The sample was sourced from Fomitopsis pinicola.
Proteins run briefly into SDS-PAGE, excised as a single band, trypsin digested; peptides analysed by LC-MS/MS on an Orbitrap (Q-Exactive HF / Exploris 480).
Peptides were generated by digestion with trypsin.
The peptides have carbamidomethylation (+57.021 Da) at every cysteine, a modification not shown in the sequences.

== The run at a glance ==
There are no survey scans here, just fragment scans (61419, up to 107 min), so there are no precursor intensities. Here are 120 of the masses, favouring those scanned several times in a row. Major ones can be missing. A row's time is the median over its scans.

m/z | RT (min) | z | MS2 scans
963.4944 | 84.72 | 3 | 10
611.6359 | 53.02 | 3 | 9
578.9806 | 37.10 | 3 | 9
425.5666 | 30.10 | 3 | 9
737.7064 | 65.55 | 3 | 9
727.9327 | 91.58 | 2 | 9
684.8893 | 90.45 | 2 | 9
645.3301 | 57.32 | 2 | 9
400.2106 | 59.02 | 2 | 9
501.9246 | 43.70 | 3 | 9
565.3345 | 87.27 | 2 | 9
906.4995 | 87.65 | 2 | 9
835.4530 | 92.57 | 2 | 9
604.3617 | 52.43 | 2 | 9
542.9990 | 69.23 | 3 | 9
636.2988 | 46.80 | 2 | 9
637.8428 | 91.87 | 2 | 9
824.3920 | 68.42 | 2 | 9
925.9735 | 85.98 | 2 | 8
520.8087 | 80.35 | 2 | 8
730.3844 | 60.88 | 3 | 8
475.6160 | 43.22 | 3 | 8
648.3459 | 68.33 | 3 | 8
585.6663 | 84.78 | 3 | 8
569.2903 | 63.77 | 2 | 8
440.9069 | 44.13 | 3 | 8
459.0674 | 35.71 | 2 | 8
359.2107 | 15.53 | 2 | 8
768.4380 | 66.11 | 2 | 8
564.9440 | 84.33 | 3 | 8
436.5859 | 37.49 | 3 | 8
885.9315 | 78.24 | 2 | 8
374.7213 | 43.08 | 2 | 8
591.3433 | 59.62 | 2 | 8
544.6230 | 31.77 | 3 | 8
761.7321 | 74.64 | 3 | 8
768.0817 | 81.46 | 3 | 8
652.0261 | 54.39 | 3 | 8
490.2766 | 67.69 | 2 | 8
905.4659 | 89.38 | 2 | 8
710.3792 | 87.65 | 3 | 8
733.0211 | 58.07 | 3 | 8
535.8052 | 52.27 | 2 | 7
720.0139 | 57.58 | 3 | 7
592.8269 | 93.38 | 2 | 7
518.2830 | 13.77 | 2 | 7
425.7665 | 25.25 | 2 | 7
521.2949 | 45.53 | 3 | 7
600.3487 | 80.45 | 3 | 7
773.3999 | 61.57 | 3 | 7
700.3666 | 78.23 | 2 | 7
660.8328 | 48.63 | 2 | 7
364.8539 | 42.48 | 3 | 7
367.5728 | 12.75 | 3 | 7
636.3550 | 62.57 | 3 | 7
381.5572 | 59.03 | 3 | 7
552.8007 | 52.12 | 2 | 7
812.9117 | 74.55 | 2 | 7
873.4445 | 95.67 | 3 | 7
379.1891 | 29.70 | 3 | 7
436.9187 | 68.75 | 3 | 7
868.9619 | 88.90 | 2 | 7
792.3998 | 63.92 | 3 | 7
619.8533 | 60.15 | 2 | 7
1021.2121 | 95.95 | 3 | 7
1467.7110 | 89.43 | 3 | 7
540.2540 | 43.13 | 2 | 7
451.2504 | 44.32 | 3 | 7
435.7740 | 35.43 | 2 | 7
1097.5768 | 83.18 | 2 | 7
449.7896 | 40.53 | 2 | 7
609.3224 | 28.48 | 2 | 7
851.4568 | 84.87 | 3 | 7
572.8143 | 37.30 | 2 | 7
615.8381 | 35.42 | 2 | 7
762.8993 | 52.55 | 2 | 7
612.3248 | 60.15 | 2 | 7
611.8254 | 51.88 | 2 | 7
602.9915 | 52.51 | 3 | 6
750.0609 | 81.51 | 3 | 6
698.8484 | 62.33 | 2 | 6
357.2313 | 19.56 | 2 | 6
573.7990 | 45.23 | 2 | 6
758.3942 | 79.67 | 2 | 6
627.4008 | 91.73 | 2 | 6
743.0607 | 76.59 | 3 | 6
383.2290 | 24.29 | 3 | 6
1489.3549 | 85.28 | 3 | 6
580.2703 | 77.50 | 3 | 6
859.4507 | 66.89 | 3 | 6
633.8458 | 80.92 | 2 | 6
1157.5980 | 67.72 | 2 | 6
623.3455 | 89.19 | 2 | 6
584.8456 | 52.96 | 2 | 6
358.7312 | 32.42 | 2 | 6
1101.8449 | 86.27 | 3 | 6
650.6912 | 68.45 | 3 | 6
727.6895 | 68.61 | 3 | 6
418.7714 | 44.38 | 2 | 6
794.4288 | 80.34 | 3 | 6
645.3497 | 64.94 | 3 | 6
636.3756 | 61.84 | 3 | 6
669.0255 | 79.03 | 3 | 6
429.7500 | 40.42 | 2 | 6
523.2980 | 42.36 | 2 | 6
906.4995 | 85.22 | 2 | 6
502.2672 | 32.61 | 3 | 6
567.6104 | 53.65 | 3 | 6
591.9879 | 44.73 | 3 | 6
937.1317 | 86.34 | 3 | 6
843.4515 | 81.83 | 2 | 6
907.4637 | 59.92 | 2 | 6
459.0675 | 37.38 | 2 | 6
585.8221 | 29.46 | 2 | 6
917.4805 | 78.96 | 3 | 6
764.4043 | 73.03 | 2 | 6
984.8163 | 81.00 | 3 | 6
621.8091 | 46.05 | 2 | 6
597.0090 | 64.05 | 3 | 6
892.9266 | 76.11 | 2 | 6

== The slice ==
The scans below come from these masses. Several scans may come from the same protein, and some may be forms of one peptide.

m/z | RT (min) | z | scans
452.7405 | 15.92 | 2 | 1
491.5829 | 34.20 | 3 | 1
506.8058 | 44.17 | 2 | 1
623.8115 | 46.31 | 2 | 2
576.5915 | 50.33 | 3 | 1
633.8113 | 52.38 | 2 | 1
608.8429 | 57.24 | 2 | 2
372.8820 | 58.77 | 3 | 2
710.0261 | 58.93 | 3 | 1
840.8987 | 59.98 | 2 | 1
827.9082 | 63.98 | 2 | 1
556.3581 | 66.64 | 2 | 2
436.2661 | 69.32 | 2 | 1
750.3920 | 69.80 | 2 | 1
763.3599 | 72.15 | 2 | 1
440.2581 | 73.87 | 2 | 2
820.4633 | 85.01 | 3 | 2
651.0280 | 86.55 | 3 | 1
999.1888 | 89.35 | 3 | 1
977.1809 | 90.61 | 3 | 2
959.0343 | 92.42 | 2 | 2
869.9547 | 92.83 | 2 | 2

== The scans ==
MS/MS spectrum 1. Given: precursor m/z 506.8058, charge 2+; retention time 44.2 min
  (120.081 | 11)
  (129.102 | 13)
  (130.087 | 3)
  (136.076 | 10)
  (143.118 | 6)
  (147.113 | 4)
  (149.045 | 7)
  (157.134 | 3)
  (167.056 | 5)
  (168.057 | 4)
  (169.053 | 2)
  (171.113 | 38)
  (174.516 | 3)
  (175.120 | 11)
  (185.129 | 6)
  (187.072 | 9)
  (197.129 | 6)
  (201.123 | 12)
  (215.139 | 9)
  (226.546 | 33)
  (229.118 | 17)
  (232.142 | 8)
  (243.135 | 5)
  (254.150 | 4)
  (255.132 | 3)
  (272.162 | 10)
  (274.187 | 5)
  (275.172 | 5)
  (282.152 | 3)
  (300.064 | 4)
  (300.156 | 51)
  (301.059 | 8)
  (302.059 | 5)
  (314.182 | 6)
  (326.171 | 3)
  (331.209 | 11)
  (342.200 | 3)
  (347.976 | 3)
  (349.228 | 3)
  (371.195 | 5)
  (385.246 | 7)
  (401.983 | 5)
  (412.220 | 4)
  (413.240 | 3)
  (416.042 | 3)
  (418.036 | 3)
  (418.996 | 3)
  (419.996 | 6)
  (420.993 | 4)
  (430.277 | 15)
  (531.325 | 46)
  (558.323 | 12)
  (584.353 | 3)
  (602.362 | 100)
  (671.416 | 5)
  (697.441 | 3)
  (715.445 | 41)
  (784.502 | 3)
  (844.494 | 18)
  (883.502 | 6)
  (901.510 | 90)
Sequences that fit:
- VEILPSVQK (probable, 90%)
Peak identities: 129.102 [y(1)-H2O+], 130.087 [y(1)-NH3+], 147.113 [y(1)+], 201.123 [a(2)+], 229.118 [b(2)+], 275.172 [y(2)+], 342.200 [b(3)+], 558.323 [y(5)+], 671.416 [y(6)+], 784.502 [y(7)+]
Probably mixed in: IGEIATVVGR [z=2] - 171.113 [b(2)+], 175.120 [y(1)+], 232.142 [y(2)+], 300.156 [b(3)+], 331.209 [y(3)+], 413.240 [b(4)+], 430.277 [y(4)+], 531.325 [y(5)+], 602.362 [y(6)+], 715.445 [y(7)+], 844.494 [y(8)+], 901.510 [y(9)+]

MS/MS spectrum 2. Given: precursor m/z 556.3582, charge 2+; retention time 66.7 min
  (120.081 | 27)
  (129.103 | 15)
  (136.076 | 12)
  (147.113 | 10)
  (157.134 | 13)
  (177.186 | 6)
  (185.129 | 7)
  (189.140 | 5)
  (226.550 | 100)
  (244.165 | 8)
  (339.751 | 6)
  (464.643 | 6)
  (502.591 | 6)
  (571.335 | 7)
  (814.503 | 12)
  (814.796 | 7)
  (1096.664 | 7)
Sequences that fit:
- ALISTGIVLPK (probable, 90%)
Peak identities: 129.103 [y(1)-H2O+], 147.113 [y(1)+], 157.134 [a(2)+], 185.129 [b(2)+], 244.165 [y(2)+], 814.503 [y(8)+]

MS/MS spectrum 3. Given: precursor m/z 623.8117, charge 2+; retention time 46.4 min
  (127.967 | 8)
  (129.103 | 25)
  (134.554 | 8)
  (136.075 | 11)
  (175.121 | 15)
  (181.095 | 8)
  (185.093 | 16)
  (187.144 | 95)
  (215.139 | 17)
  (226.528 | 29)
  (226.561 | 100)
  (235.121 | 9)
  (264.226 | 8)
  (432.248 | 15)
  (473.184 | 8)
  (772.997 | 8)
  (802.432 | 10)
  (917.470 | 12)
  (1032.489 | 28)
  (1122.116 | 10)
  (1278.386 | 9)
Sequences that fit:
- TLDDELQADVK (probable, 90%)
Peak identities: 129.103 [y(1)-H2O+], 187.144 [a(2)+], 215.139 [b(2)+], 432.248 [y(4)+], 802.432 [y(7)+], 917.470 [y(8)+], 1032.489 [y(9)+]

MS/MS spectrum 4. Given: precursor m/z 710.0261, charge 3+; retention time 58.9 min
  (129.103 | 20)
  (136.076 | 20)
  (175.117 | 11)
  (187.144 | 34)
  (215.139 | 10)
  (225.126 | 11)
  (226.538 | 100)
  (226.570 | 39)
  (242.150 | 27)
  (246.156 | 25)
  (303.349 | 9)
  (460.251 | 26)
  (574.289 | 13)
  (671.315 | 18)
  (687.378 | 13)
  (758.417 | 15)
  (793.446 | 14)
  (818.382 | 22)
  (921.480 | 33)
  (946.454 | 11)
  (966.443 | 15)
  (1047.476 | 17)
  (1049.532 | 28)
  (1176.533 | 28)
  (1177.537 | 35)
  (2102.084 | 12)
Sequences that fit:
- HLGVVGECNIQYALNPTSR (probable, 90%)
Peak identities: 136.076 [imm Y], 175.117 [y(1)+], 460.251 [y(4)+], 574.289 [y(5)+], 687.378 [y(6)+], 758.417 [y(7)+], 921.480 [y(8)+], 966.443 [b(9)+], 1049.532 [y(9)+]

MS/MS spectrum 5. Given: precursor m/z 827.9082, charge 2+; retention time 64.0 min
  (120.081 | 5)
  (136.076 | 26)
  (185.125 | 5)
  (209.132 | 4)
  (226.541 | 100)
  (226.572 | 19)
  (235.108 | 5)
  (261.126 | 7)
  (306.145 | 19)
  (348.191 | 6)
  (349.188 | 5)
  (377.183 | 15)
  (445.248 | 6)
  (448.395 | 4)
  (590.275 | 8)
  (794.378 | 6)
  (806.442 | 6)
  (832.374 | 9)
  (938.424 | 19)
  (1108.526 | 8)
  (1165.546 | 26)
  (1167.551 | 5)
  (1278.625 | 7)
Sequences that fit:
- AAYALGGLGSGFAQDEK (probable, 90%)
Peak identities: 120.081 [imm F], 136.076 [imm Y], 235.108 [int AY], 306.145 [b(3)+], 348.191 [int YAL], 349.188 [a(4)+], 377.183 [b(4)+], 590.275 [y(5)+], 794.378 [y(7)+], 938.424 [y(9)+], 1108.526 [y(11)+], 1165.546 [y(12)+], 1278.625 [y(13)+]

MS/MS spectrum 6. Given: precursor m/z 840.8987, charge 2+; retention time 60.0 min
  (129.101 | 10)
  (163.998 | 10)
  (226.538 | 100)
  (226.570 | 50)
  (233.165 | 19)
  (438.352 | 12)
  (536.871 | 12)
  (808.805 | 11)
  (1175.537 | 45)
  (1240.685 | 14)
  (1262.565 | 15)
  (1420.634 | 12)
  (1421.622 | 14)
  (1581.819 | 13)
Sequences that fit:
- IFGTSPEMIDTAENR (possible, 60%)
Peak identities: 233.165 [a(2)+], 1175.537 [y(10)+], 1262.565 [y(11)+], 1420.634 [y(13)+]

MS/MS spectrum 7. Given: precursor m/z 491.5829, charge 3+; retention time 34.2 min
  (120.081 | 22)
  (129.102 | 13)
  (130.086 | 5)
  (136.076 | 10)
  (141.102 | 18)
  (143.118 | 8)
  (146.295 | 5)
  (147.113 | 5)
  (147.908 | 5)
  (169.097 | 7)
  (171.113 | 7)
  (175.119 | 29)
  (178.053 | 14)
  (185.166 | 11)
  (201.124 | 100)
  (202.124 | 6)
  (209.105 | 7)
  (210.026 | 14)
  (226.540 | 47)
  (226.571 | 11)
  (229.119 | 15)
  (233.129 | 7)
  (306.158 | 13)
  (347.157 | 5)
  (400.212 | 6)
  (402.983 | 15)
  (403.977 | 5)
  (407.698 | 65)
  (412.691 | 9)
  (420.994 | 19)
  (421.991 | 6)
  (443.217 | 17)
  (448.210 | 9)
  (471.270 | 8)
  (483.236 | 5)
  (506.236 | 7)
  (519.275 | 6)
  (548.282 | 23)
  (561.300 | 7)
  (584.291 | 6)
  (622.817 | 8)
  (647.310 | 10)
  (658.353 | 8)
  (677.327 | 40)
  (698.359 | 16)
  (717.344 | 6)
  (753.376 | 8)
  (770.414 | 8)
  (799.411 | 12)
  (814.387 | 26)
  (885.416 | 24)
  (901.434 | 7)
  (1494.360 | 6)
Sequences that fit:
- DISSATVTHAVSER (probable, 90%)
Peak identities: 175.119 [y(1)+], 201.124 [a(2)+], 229.119 [b(2)+], 347.157 [int SSAT], 400.212 [y(7)++], 483.236 [b(10)-H2O++], 561.300 [y(5)+], 622.817 [y(12)++], 698.359 [y(6)+], 799.411 [y(7)+]

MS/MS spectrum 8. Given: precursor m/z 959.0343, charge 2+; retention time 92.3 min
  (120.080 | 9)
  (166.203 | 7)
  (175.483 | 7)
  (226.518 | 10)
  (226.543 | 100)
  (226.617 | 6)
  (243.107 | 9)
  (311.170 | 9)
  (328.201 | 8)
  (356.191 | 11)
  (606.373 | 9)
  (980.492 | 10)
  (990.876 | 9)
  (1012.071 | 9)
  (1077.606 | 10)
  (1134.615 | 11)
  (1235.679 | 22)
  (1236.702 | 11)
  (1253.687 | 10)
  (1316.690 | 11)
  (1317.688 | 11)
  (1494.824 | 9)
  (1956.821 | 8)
Sequences that fit:
- IGNALNVTGPFNIQFIAK (probable, 90%)
Peak identities: 120.080 [imm F], 243.107 [int GNA], 356.191 [b(4)+], 606.373 [y(5)+], 1077.606 [y(9)+], 1134.615 [y(10)+], 1235.679 [y(11)+]

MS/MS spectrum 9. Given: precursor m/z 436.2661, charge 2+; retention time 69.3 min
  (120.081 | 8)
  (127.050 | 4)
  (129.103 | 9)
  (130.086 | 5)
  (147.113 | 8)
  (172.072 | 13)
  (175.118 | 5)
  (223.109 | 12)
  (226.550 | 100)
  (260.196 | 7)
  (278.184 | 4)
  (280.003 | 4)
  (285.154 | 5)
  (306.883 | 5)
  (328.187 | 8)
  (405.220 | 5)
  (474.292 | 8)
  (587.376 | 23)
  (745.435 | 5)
Sequences that fit:
- NGILDVLK (confident, 99%)
Peak identities: 129.103 [y(1)-H2O+], 130.086 [y(1)-NH3+], 147.113 [y(1)+], 172.072 [b(2)+], 260.196 [y(2)+], 285.154 [b(3)+], 328.187 [int LDV], 474.292 [y(4)+], 587.376 [y(5)+]

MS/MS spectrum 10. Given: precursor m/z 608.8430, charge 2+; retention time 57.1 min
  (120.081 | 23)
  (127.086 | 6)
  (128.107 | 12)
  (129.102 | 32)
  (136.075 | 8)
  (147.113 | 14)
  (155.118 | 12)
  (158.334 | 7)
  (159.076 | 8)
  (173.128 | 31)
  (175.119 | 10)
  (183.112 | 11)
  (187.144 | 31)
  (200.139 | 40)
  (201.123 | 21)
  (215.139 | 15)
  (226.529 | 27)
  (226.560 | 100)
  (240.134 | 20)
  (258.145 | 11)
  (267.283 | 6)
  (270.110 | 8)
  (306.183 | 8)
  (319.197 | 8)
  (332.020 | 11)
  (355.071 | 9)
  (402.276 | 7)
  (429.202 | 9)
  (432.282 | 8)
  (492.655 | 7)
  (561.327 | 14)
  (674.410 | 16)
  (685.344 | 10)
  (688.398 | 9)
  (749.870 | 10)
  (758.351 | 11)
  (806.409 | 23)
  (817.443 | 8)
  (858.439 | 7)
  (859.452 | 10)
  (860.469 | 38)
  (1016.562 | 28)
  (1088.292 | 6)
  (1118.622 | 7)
Sequences that fit:
- VTGVDAIELATK (confident, 99%)
Peak identities: 129.102 [y(1)-H2O+], 147.113 [y(1)+], 173.128 [a(2)+], 183.112 [b(2)-H2O+], 201.123 [b(2)+], 240.134 [b(3)-H2O+], 258.145 [b(3)+], 319.197 [y(3)+], 429.202 [int DAIE], 432.282 [y(4)+], 561.327 [y(5)+], 674.410 [y(6)+], 860.469 [y(8)+], 1016.562 [y(10)+]

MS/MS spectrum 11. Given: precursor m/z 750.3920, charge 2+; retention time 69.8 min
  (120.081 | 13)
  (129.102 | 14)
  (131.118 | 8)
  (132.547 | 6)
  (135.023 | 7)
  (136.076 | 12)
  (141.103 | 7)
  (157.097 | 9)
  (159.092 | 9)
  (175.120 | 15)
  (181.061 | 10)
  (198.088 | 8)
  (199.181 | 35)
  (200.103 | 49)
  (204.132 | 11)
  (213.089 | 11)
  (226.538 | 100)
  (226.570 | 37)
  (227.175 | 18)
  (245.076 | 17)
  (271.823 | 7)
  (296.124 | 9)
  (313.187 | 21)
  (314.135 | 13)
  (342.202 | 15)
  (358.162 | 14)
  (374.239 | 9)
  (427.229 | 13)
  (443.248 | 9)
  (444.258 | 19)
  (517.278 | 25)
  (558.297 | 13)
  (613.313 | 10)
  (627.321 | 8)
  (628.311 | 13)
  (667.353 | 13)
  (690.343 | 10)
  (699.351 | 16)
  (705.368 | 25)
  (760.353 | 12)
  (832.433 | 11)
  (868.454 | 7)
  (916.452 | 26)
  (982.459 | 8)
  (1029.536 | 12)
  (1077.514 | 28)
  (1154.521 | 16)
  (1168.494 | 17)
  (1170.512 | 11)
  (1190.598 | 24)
Sequences that fit:
- LLDEIGVDQPSWK (confident, 99%)
Peak identities: 129.102 [y(1)-H2O+], 159.092 [imm W], 199.181 [a(2)+], 227.175 [b(2)+], 342.202 [b(3)+], 358.162 [int LDE], 517.278 [y(4)+], 627.321 [y(5)-H2O+], 628.311 [y(5)-NH3+], 916.452 [y(8)+], 1029.536 [y(9)+]

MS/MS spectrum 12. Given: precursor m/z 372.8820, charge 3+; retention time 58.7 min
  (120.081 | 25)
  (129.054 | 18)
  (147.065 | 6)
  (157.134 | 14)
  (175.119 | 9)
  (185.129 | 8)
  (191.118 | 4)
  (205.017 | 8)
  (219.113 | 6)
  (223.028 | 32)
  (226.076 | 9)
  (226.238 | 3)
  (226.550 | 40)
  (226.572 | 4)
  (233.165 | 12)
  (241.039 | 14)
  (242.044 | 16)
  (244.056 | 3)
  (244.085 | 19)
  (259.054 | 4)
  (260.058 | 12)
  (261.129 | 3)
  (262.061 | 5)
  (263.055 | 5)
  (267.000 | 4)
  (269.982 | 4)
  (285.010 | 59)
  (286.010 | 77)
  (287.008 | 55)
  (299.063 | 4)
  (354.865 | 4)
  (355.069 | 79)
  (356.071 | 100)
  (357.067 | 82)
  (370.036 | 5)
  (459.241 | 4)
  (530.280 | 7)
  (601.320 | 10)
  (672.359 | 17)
Sequences that fit:
- IFAIAAAFHR (probable, 90%)
Peak identities: 120.081 [imm F], 175.119 [y(1)+], 233.165 [a(2)+], 459.241 [y(3)+], 530.280 [y(4)+], 601.320 [y(5)+], 672.359 [y(6)+]

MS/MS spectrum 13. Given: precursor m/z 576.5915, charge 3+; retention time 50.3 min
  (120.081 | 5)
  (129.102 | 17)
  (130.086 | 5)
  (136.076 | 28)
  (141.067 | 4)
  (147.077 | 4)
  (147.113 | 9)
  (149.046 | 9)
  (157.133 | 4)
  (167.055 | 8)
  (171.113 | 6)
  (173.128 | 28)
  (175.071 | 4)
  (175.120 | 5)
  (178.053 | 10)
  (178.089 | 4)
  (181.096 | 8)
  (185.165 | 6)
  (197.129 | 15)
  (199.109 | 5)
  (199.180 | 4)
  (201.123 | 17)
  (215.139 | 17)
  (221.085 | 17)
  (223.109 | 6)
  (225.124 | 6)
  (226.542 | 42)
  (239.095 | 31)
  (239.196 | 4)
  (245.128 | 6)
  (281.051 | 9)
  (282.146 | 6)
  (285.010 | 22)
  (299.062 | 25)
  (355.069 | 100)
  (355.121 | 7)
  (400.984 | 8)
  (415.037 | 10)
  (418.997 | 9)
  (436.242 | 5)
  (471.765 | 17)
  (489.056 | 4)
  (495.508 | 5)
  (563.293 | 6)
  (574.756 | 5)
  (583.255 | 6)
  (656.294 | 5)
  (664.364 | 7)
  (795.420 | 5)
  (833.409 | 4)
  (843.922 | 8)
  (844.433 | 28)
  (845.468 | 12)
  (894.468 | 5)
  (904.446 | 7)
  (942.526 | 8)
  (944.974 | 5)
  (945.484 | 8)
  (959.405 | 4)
Sequences that fit:
- ELSSYDEAHIFCEK (probable, 90%)
Peak identities: 120.081 [imm F], 129.102 [y(1)-H2O+], 130.086 [y(1)-NH3+], 136.076 [imm Y], 147.113 [y(1)+], 215.139 [a(2)+], 225.124 [b(2)-H2O+], 574.756 [y(9)++], 583.255 [y(4)+], 656.294 [y(10)++], 833.409 [y(6)+], 904.446 [y(7)+]

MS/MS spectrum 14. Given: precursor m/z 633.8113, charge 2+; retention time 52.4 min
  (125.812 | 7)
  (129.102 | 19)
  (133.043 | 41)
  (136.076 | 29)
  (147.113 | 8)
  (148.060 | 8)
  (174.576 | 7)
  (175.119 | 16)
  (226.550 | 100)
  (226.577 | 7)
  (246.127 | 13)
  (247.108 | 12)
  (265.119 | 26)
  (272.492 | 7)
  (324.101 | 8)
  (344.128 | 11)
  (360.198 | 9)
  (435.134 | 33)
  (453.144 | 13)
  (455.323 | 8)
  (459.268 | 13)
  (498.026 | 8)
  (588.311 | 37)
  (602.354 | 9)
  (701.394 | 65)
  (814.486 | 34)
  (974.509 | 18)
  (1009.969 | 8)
Sequences that fit:
- EYCIIEVNAR (confident, 99%)
Peak identities: 133.043 [imm C(cam)], 136.076 [imm Y], 175.119 [y(1)+], 265.119 [a(2)+], 324.101 [int YC], 360.198 [y(3)+], 435.134 [b(3)-H2O+], 453.144 [b(3)+], 459.268 [y(4)+], 588.311 [y(5)+], 701.394 [y(6)+], 814.486 [y(7)+], 974.509 [y(8)+]

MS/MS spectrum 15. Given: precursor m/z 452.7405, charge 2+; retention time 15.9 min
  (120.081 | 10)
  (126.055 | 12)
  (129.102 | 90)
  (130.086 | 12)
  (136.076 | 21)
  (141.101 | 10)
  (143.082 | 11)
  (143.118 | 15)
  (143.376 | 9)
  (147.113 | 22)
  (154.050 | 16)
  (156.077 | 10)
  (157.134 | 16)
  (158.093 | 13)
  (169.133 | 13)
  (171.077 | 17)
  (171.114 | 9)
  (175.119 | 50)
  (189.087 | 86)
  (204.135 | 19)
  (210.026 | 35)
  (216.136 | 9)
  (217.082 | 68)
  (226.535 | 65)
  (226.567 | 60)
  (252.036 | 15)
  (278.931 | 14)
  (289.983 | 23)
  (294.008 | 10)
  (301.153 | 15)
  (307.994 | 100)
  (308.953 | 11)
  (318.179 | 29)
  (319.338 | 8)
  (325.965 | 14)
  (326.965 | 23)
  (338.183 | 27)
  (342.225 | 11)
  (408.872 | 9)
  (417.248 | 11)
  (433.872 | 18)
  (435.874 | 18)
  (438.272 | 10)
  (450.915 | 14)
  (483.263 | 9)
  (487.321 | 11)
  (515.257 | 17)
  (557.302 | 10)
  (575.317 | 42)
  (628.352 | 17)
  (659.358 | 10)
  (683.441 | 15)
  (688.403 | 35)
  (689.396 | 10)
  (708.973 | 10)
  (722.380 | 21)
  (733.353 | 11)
Sequences that fit:
- SELGTVNGK (confident, 99%)
Peak identities: 129.102 [y(1)-H2O+], 130.086 [y(1)-NH3+], 147.113 [y(1)+], 189.087 [a(2)+], 204.135 [y(2)+], 217.082 [b(2)+], 301.153 [y(3)-NH3+], 318.179 [y(3)+], 417.248 [y(4)+], 557.302 [y(6)-H2O+], 575.317 [y(6)+], 688.403 [y(7)+]

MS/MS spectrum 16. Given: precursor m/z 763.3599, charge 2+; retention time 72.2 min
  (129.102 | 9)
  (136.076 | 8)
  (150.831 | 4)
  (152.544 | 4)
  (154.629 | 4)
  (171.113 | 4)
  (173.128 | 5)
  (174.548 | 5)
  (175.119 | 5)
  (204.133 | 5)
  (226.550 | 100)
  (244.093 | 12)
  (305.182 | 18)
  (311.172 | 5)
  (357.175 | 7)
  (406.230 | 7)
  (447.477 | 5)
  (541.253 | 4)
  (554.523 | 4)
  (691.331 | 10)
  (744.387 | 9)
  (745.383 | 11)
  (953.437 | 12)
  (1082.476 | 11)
Sequences that fit:
- IGSSVEFDWCAVR (probable, 90%)
Peak identities: 171.113 [b(2)+], 175.119 [y(1)+], 691.331 [y(5)+], 953.437 [y(7)+], 1082.476 [y(8)+]

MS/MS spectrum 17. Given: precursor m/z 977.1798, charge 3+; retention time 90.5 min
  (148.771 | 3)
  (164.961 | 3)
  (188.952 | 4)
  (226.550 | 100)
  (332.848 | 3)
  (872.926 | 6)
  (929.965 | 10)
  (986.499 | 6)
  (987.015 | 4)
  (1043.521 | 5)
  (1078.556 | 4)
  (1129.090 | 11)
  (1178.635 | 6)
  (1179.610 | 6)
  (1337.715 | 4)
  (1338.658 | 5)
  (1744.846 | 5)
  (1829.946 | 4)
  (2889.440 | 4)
Sequences that fit:
- AALGGGFVTALINPTGEDNRITDVASLEK (possible, 60%)
Peak identities: 872.926 [y(16)++], 929.965 [y(17)++], 986.499 [y(18)++], 1078.556 [y(20)++], 1129.090 [y(21)++], 1178.635 [y(22)++], 1744.846 [y(16)+]

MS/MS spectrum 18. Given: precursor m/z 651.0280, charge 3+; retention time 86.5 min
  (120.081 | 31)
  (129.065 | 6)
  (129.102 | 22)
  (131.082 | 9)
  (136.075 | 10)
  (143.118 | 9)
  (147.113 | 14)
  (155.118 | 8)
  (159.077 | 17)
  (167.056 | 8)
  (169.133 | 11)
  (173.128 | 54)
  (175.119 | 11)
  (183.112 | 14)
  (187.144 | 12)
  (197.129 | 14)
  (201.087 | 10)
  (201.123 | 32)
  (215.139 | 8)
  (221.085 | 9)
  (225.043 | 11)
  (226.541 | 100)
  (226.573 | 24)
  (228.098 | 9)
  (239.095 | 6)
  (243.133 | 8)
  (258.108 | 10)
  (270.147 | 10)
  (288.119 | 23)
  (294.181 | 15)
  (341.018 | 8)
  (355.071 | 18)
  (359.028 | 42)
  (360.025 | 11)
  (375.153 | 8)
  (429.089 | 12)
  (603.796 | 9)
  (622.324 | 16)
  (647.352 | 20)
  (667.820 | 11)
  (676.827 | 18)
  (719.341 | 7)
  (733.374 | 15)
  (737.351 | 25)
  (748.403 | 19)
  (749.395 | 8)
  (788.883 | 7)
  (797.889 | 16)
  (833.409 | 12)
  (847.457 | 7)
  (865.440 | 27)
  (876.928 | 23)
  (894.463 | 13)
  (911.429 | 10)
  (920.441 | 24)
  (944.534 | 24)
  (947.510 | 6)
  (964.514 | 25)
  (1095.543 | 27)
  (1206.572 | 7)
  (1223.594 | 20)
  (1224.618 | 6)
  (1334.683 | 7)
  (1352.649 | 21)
Sequences that fit:
- GLADKVYFLPVTPEFVR (probable, 90%)
Peak identities: 120.081 [imm F], 136.075 [imm Y], 143.118 [a(2)+], 175.119 [y(1)+], 647.352 [y(5)+], 748.403 [y(6)+], 847.457 [y(7)+], 894.463 [b(8)+], 944.534 [y(8)+], 947.510 [y(16)++]
Probably mixed in: LSSAEIEQMVKDAEQFK [z=3] - 147.113 [y(1)+], 201.123 [b(2)+], 294.181 [y(2)+], 622.324 [y(5)+], 737.351 [y(6)+], 865.440 [y(7)+], 964.514 [y(8)+], 1352.649 [y(11)+]

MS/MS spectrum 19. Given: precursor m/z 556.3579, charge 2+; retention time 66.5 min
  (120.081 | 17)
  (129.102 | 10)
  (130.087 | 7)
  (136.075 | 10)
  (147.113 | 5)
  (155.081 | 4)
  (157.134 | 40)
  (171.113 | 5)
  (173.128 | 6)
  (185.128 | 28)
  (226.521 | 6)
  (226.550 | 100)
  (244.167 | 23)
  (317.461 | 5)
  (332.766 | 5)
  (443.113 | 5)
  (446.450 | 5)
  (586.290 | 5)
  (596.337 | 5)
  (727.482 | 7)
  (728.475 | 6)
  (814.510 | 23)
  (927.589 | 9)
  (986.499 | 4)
Same precursor as scan 2 and at about the same time. Recurring here: scan 2's b(2)+, y(1)+, y(2)+ and y(8)+.
Sequences that fit:
- ALISTGIVLPK (confident, 99%)
Peak identities: 129.102 [y(1)-H2O+], 130.087 [y(1)-NH3+], 147.113 [y(1)+], 157.134 [a(2)+], 171.113 [int GI], 185.128 [b(2)+], 244.167 [y(2)+], 727.482 [y(7)+], 814.510 [y(8)+], 927.589 [y(9)+]

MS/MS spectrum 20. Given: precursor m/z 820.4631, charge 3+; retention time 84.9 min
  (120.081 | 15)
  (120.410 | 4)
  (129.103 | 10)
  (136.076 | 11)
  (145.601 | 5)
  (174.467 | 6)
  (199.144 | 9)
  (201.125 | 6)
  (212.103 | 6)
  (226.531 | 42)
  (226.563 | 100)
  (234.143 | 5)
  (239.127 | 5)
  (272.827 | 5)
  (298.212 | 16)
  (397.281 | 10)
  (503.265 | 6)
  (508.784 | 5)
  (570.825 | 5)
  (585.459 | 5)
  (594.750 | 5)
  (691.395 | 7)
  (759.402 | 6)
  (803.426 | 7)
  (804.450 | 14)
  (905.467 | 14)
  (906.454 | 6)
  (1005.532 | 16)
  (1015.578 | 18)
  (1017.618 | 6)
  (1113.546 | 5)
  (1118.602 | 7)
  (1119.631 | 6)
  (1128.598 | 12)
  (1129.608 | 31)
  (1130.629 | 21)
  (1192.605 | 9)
Sequences that fit:
- ALKEEGIYTILVNPNIATIATSK (probable, 90%)
Peak identities: 129.103 [y(1)-H2O+], 136.076 [imm Y], 234.143 [y(2)+], 503.265 [b(9)++], 691.395 [y(7)+], 1005.532 [b(9)+], 1015.578 [y(10)+], 1118.602 [b(10)+], 1129.608 [y(11)+]

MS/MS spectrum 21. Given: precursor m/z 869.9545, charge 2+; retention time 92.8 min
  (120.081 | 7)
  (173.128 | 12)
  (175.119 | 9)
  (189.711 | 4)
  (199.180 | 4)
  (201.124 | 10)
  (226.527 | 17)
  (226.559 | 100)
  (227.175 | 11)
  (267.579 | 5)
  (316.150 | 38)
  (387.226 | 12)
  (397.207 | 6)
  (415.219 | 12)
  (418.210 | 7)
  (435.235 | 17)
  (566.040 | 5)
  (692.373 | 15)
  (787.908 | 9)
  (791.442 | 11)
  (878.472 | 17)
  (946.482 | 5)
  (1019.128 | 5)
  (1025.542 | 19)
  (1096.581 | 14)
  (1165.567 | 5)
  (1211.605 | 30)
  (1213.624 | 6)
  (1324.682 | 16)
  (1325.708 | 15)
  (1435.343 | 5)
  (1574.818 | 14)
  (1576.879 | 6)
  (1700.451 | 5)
Sequences that fit:
- SLDVIDAFSVGTVPYR (confident, 99%)
Peak identities: 120.081 [imm F], 173.128 [a(2)+], 175.119 [y(1)+], 201.124 [b(2)+], 316.150 [b(3)+], 387.226 [a(4)+], 397.207 [b(4)-H2O+], 415.219 [b(4)+], 418.210 [y(3)-NH3+], 435.235 [y(3)+], 692.373 [y(6)+], 791.442 [y(7)+], 878.472 [y(8)+], 1025.542 [y(9)+], 1096.581 [y(10)+], 1211.605 [y(11)+], 1324.682 [y(12)+]

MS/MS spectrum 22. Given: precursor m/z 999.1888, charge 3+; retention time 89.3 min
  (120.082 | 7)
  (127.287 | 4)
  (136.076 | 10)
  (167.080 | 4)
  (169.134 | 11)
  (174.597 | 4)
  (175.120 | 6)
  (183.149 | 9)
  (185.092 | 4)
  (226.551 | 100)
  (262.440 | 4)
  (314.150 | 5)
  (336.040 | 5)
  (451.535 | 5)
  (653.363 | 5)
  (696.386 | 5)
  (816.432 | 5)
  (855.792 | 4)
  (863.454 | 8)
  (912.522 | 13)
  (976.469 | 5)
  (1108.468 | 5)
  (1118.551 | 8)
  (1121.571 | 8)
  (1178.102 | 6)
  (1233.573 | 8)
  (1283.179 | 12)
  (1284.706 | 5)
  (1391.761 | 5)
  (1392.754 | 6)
Sequences that fit:
- FSPVPIINAGDGIGEHPTQALLDTYTIR (possible, 60%)
Peak identities: 120.082 [imm F], 136.076 [imm Y], 175.120 [y(1)+], 314.150 [b(3)-H2O+], 653.363 [y(5)+], 696.386 [y(12)++], 863.454 [y(7)-H2O+], 1121.571 [y(21)++], 1178.102 [y(22)++], 1283.179 [y(24)++], 1391.761 [y(12)+], 1392.754 [y(12)+ isotope]

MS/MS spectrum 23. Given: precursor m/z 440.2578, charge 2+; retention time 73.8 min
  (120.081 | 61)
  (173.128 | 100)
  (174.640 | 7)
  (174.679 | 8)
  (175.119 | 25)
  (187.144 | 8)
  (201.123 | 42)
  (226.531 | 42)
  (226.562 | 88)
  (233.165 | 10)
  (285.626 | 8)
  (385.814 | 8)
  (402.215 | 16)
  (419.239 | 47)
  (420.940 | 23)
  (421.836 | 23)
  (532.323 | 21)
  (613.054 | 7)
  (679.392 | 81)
Sequences that fit:
- SLFIPFR (probable, 85%)
Peak identities: 120.081 [imm F], 173.128 [a(2)+], 175.119 [y(1)+], 201.123 [b(2)+], 402.215 [y(3)-NH3+], 419.239 [y(3)+], 532.323 [y(4)+], 679.392 [y(5)+]

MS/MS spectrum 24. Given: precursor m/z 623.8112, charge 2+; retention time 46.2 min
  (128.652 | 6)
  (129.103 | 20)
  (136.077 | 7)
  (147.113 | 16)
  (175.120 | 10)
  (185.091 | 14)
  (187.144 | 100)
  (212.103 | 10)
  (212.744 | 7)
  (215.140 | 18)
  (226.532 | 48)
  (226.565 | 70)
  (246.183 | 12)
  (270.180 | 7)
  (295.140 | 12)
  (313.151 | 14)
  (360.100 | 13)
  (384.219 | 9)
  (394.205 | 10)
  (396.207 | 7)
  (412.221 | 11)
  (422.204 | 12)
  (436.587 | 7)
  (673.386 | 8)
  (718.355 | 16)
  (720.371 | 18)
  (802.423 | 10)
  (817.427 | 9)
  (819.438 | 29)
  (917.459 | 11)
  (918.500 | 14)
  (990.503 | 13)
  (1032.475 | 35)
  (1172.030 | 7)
Same precursor as scan 3 and at about the same time. Shared peaks include scan 3's b(2)+, y(7)+, y(8)+ and y(9)+.
Sequences that fit:
- TLDDELQADVK (confident, 99%)
Peak identities: 129.103 [y(1)-H2O+], 147.113 [y(1)+], 187.144 [a(2)+], 215.140 [b(2)+], 246.183 [y(2)+], 673.386 [y(6)+], 802.423 [y(7)+], 917.459 [y(8)+], 1032.475 [y(9)+]

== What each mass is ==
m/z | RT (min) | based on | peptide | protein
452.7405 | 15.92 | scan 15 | SELGTVNGK | Uncharacterized protein (S8F3K6)
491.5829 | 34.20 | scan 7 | DISSATVTHAVSER | Uncharacterized protein (S8F3K6)
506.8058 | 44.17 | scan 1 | VEILPSVQK | Uncharacterized protein (S8F3K6)
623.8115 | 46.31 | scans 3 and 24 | TLDDELQADVK | Uncharacterized protein (S8F3K6)
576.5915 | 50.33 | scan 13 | ELSSYDEAHIFCEK | Uncharacterized protein (S8F3K6)
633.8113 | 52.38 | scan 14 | EYCIIEVNAR | Uncharacterized protein (S8F3K6)
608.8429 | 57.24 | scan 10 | VTGVDAIELATK | Uncharacterized protein (S8F3K6)
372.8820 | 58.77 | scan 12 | IFAIAAAFHR | Uncharacterized protein (S8F3K6)
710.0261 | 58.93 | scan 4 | HLGVVGECNIQYALNPTSR | Uncharacterized protein (S8F3K6)
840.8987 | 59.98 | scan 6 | IFGTSPEMIDTAENR (uncertain) | Uncharacterized protein (S8F3K6), if the peptide is right
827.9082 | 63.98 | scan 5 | AAYALGGLGSGFAQDEK | Uncharacterized protein (S8F3K6)
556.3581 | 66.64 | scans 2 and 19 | ALISTGIVLPK | Uncharacterized protein (S8F3K6)
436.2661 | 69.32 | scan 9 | NGILDVLK | Uncharacterized protein (S8F3K6)
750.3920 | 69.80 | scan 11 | LLDEIGVDQPSWK | Uncharacterized protein (S8F3K6)
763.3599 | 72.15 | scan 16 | IGSSVEFDWCAVR | Uncharacterized protein (S8F3K6)
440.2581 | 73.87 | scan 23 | SLFIPFR | Uncharacterized protein (S8F3K6)
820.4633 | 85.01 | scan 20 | ALKEEGIYTILVNPNIATIATSK | Uncharacterized protein (S8F3K6)
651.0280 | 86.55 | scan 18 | GLADKVYFLPVTPEFVR | Uncharacterized protein (S8F3K6)
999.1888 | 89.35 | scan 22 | FSPVPIINAGDGIGEHPTQALLDTYTIR (uncertain) | Uncharacterized protein (S8F3K6), if the peptide is right
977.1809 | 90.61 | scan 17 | AALGGGFVTALINPTGEDNRITDVASLEK (uncertain) | Uncharacterized protein (S8F3K6), if the peptide is right
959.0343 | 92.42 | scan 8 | IGNALNVTGPFNIQFIAK | Uncharacterized protein (S8F3K6)
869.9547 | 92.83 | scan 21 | SLDVIDAFSVGTVPYR | Uncharacterized protein (S8F3K6)

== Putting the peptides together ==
- Scans 1, 2, 3, 4, 5, 7, 8, 9, 10, 11, 12, 13, 14, 15, 16, 18, 19, 20, 21, 23 and 24: 19 peptides of Uncharacterized protein (FOMPIDRAFT_100664, S8F3K6, Fomitopsis schrenkii). These scans cover residues 516-555, 648-664, 750-778, 904-913, 1039-1051, 1148-1174, 1283-1300, 1323-1334, 1397-1407, 1421-1429, 1634-1651, 1756-1771, 1881-1894, 1978-1985 and 2089-2097 of its 2248 residues. Scans 6, 17 and 22 may belong here too.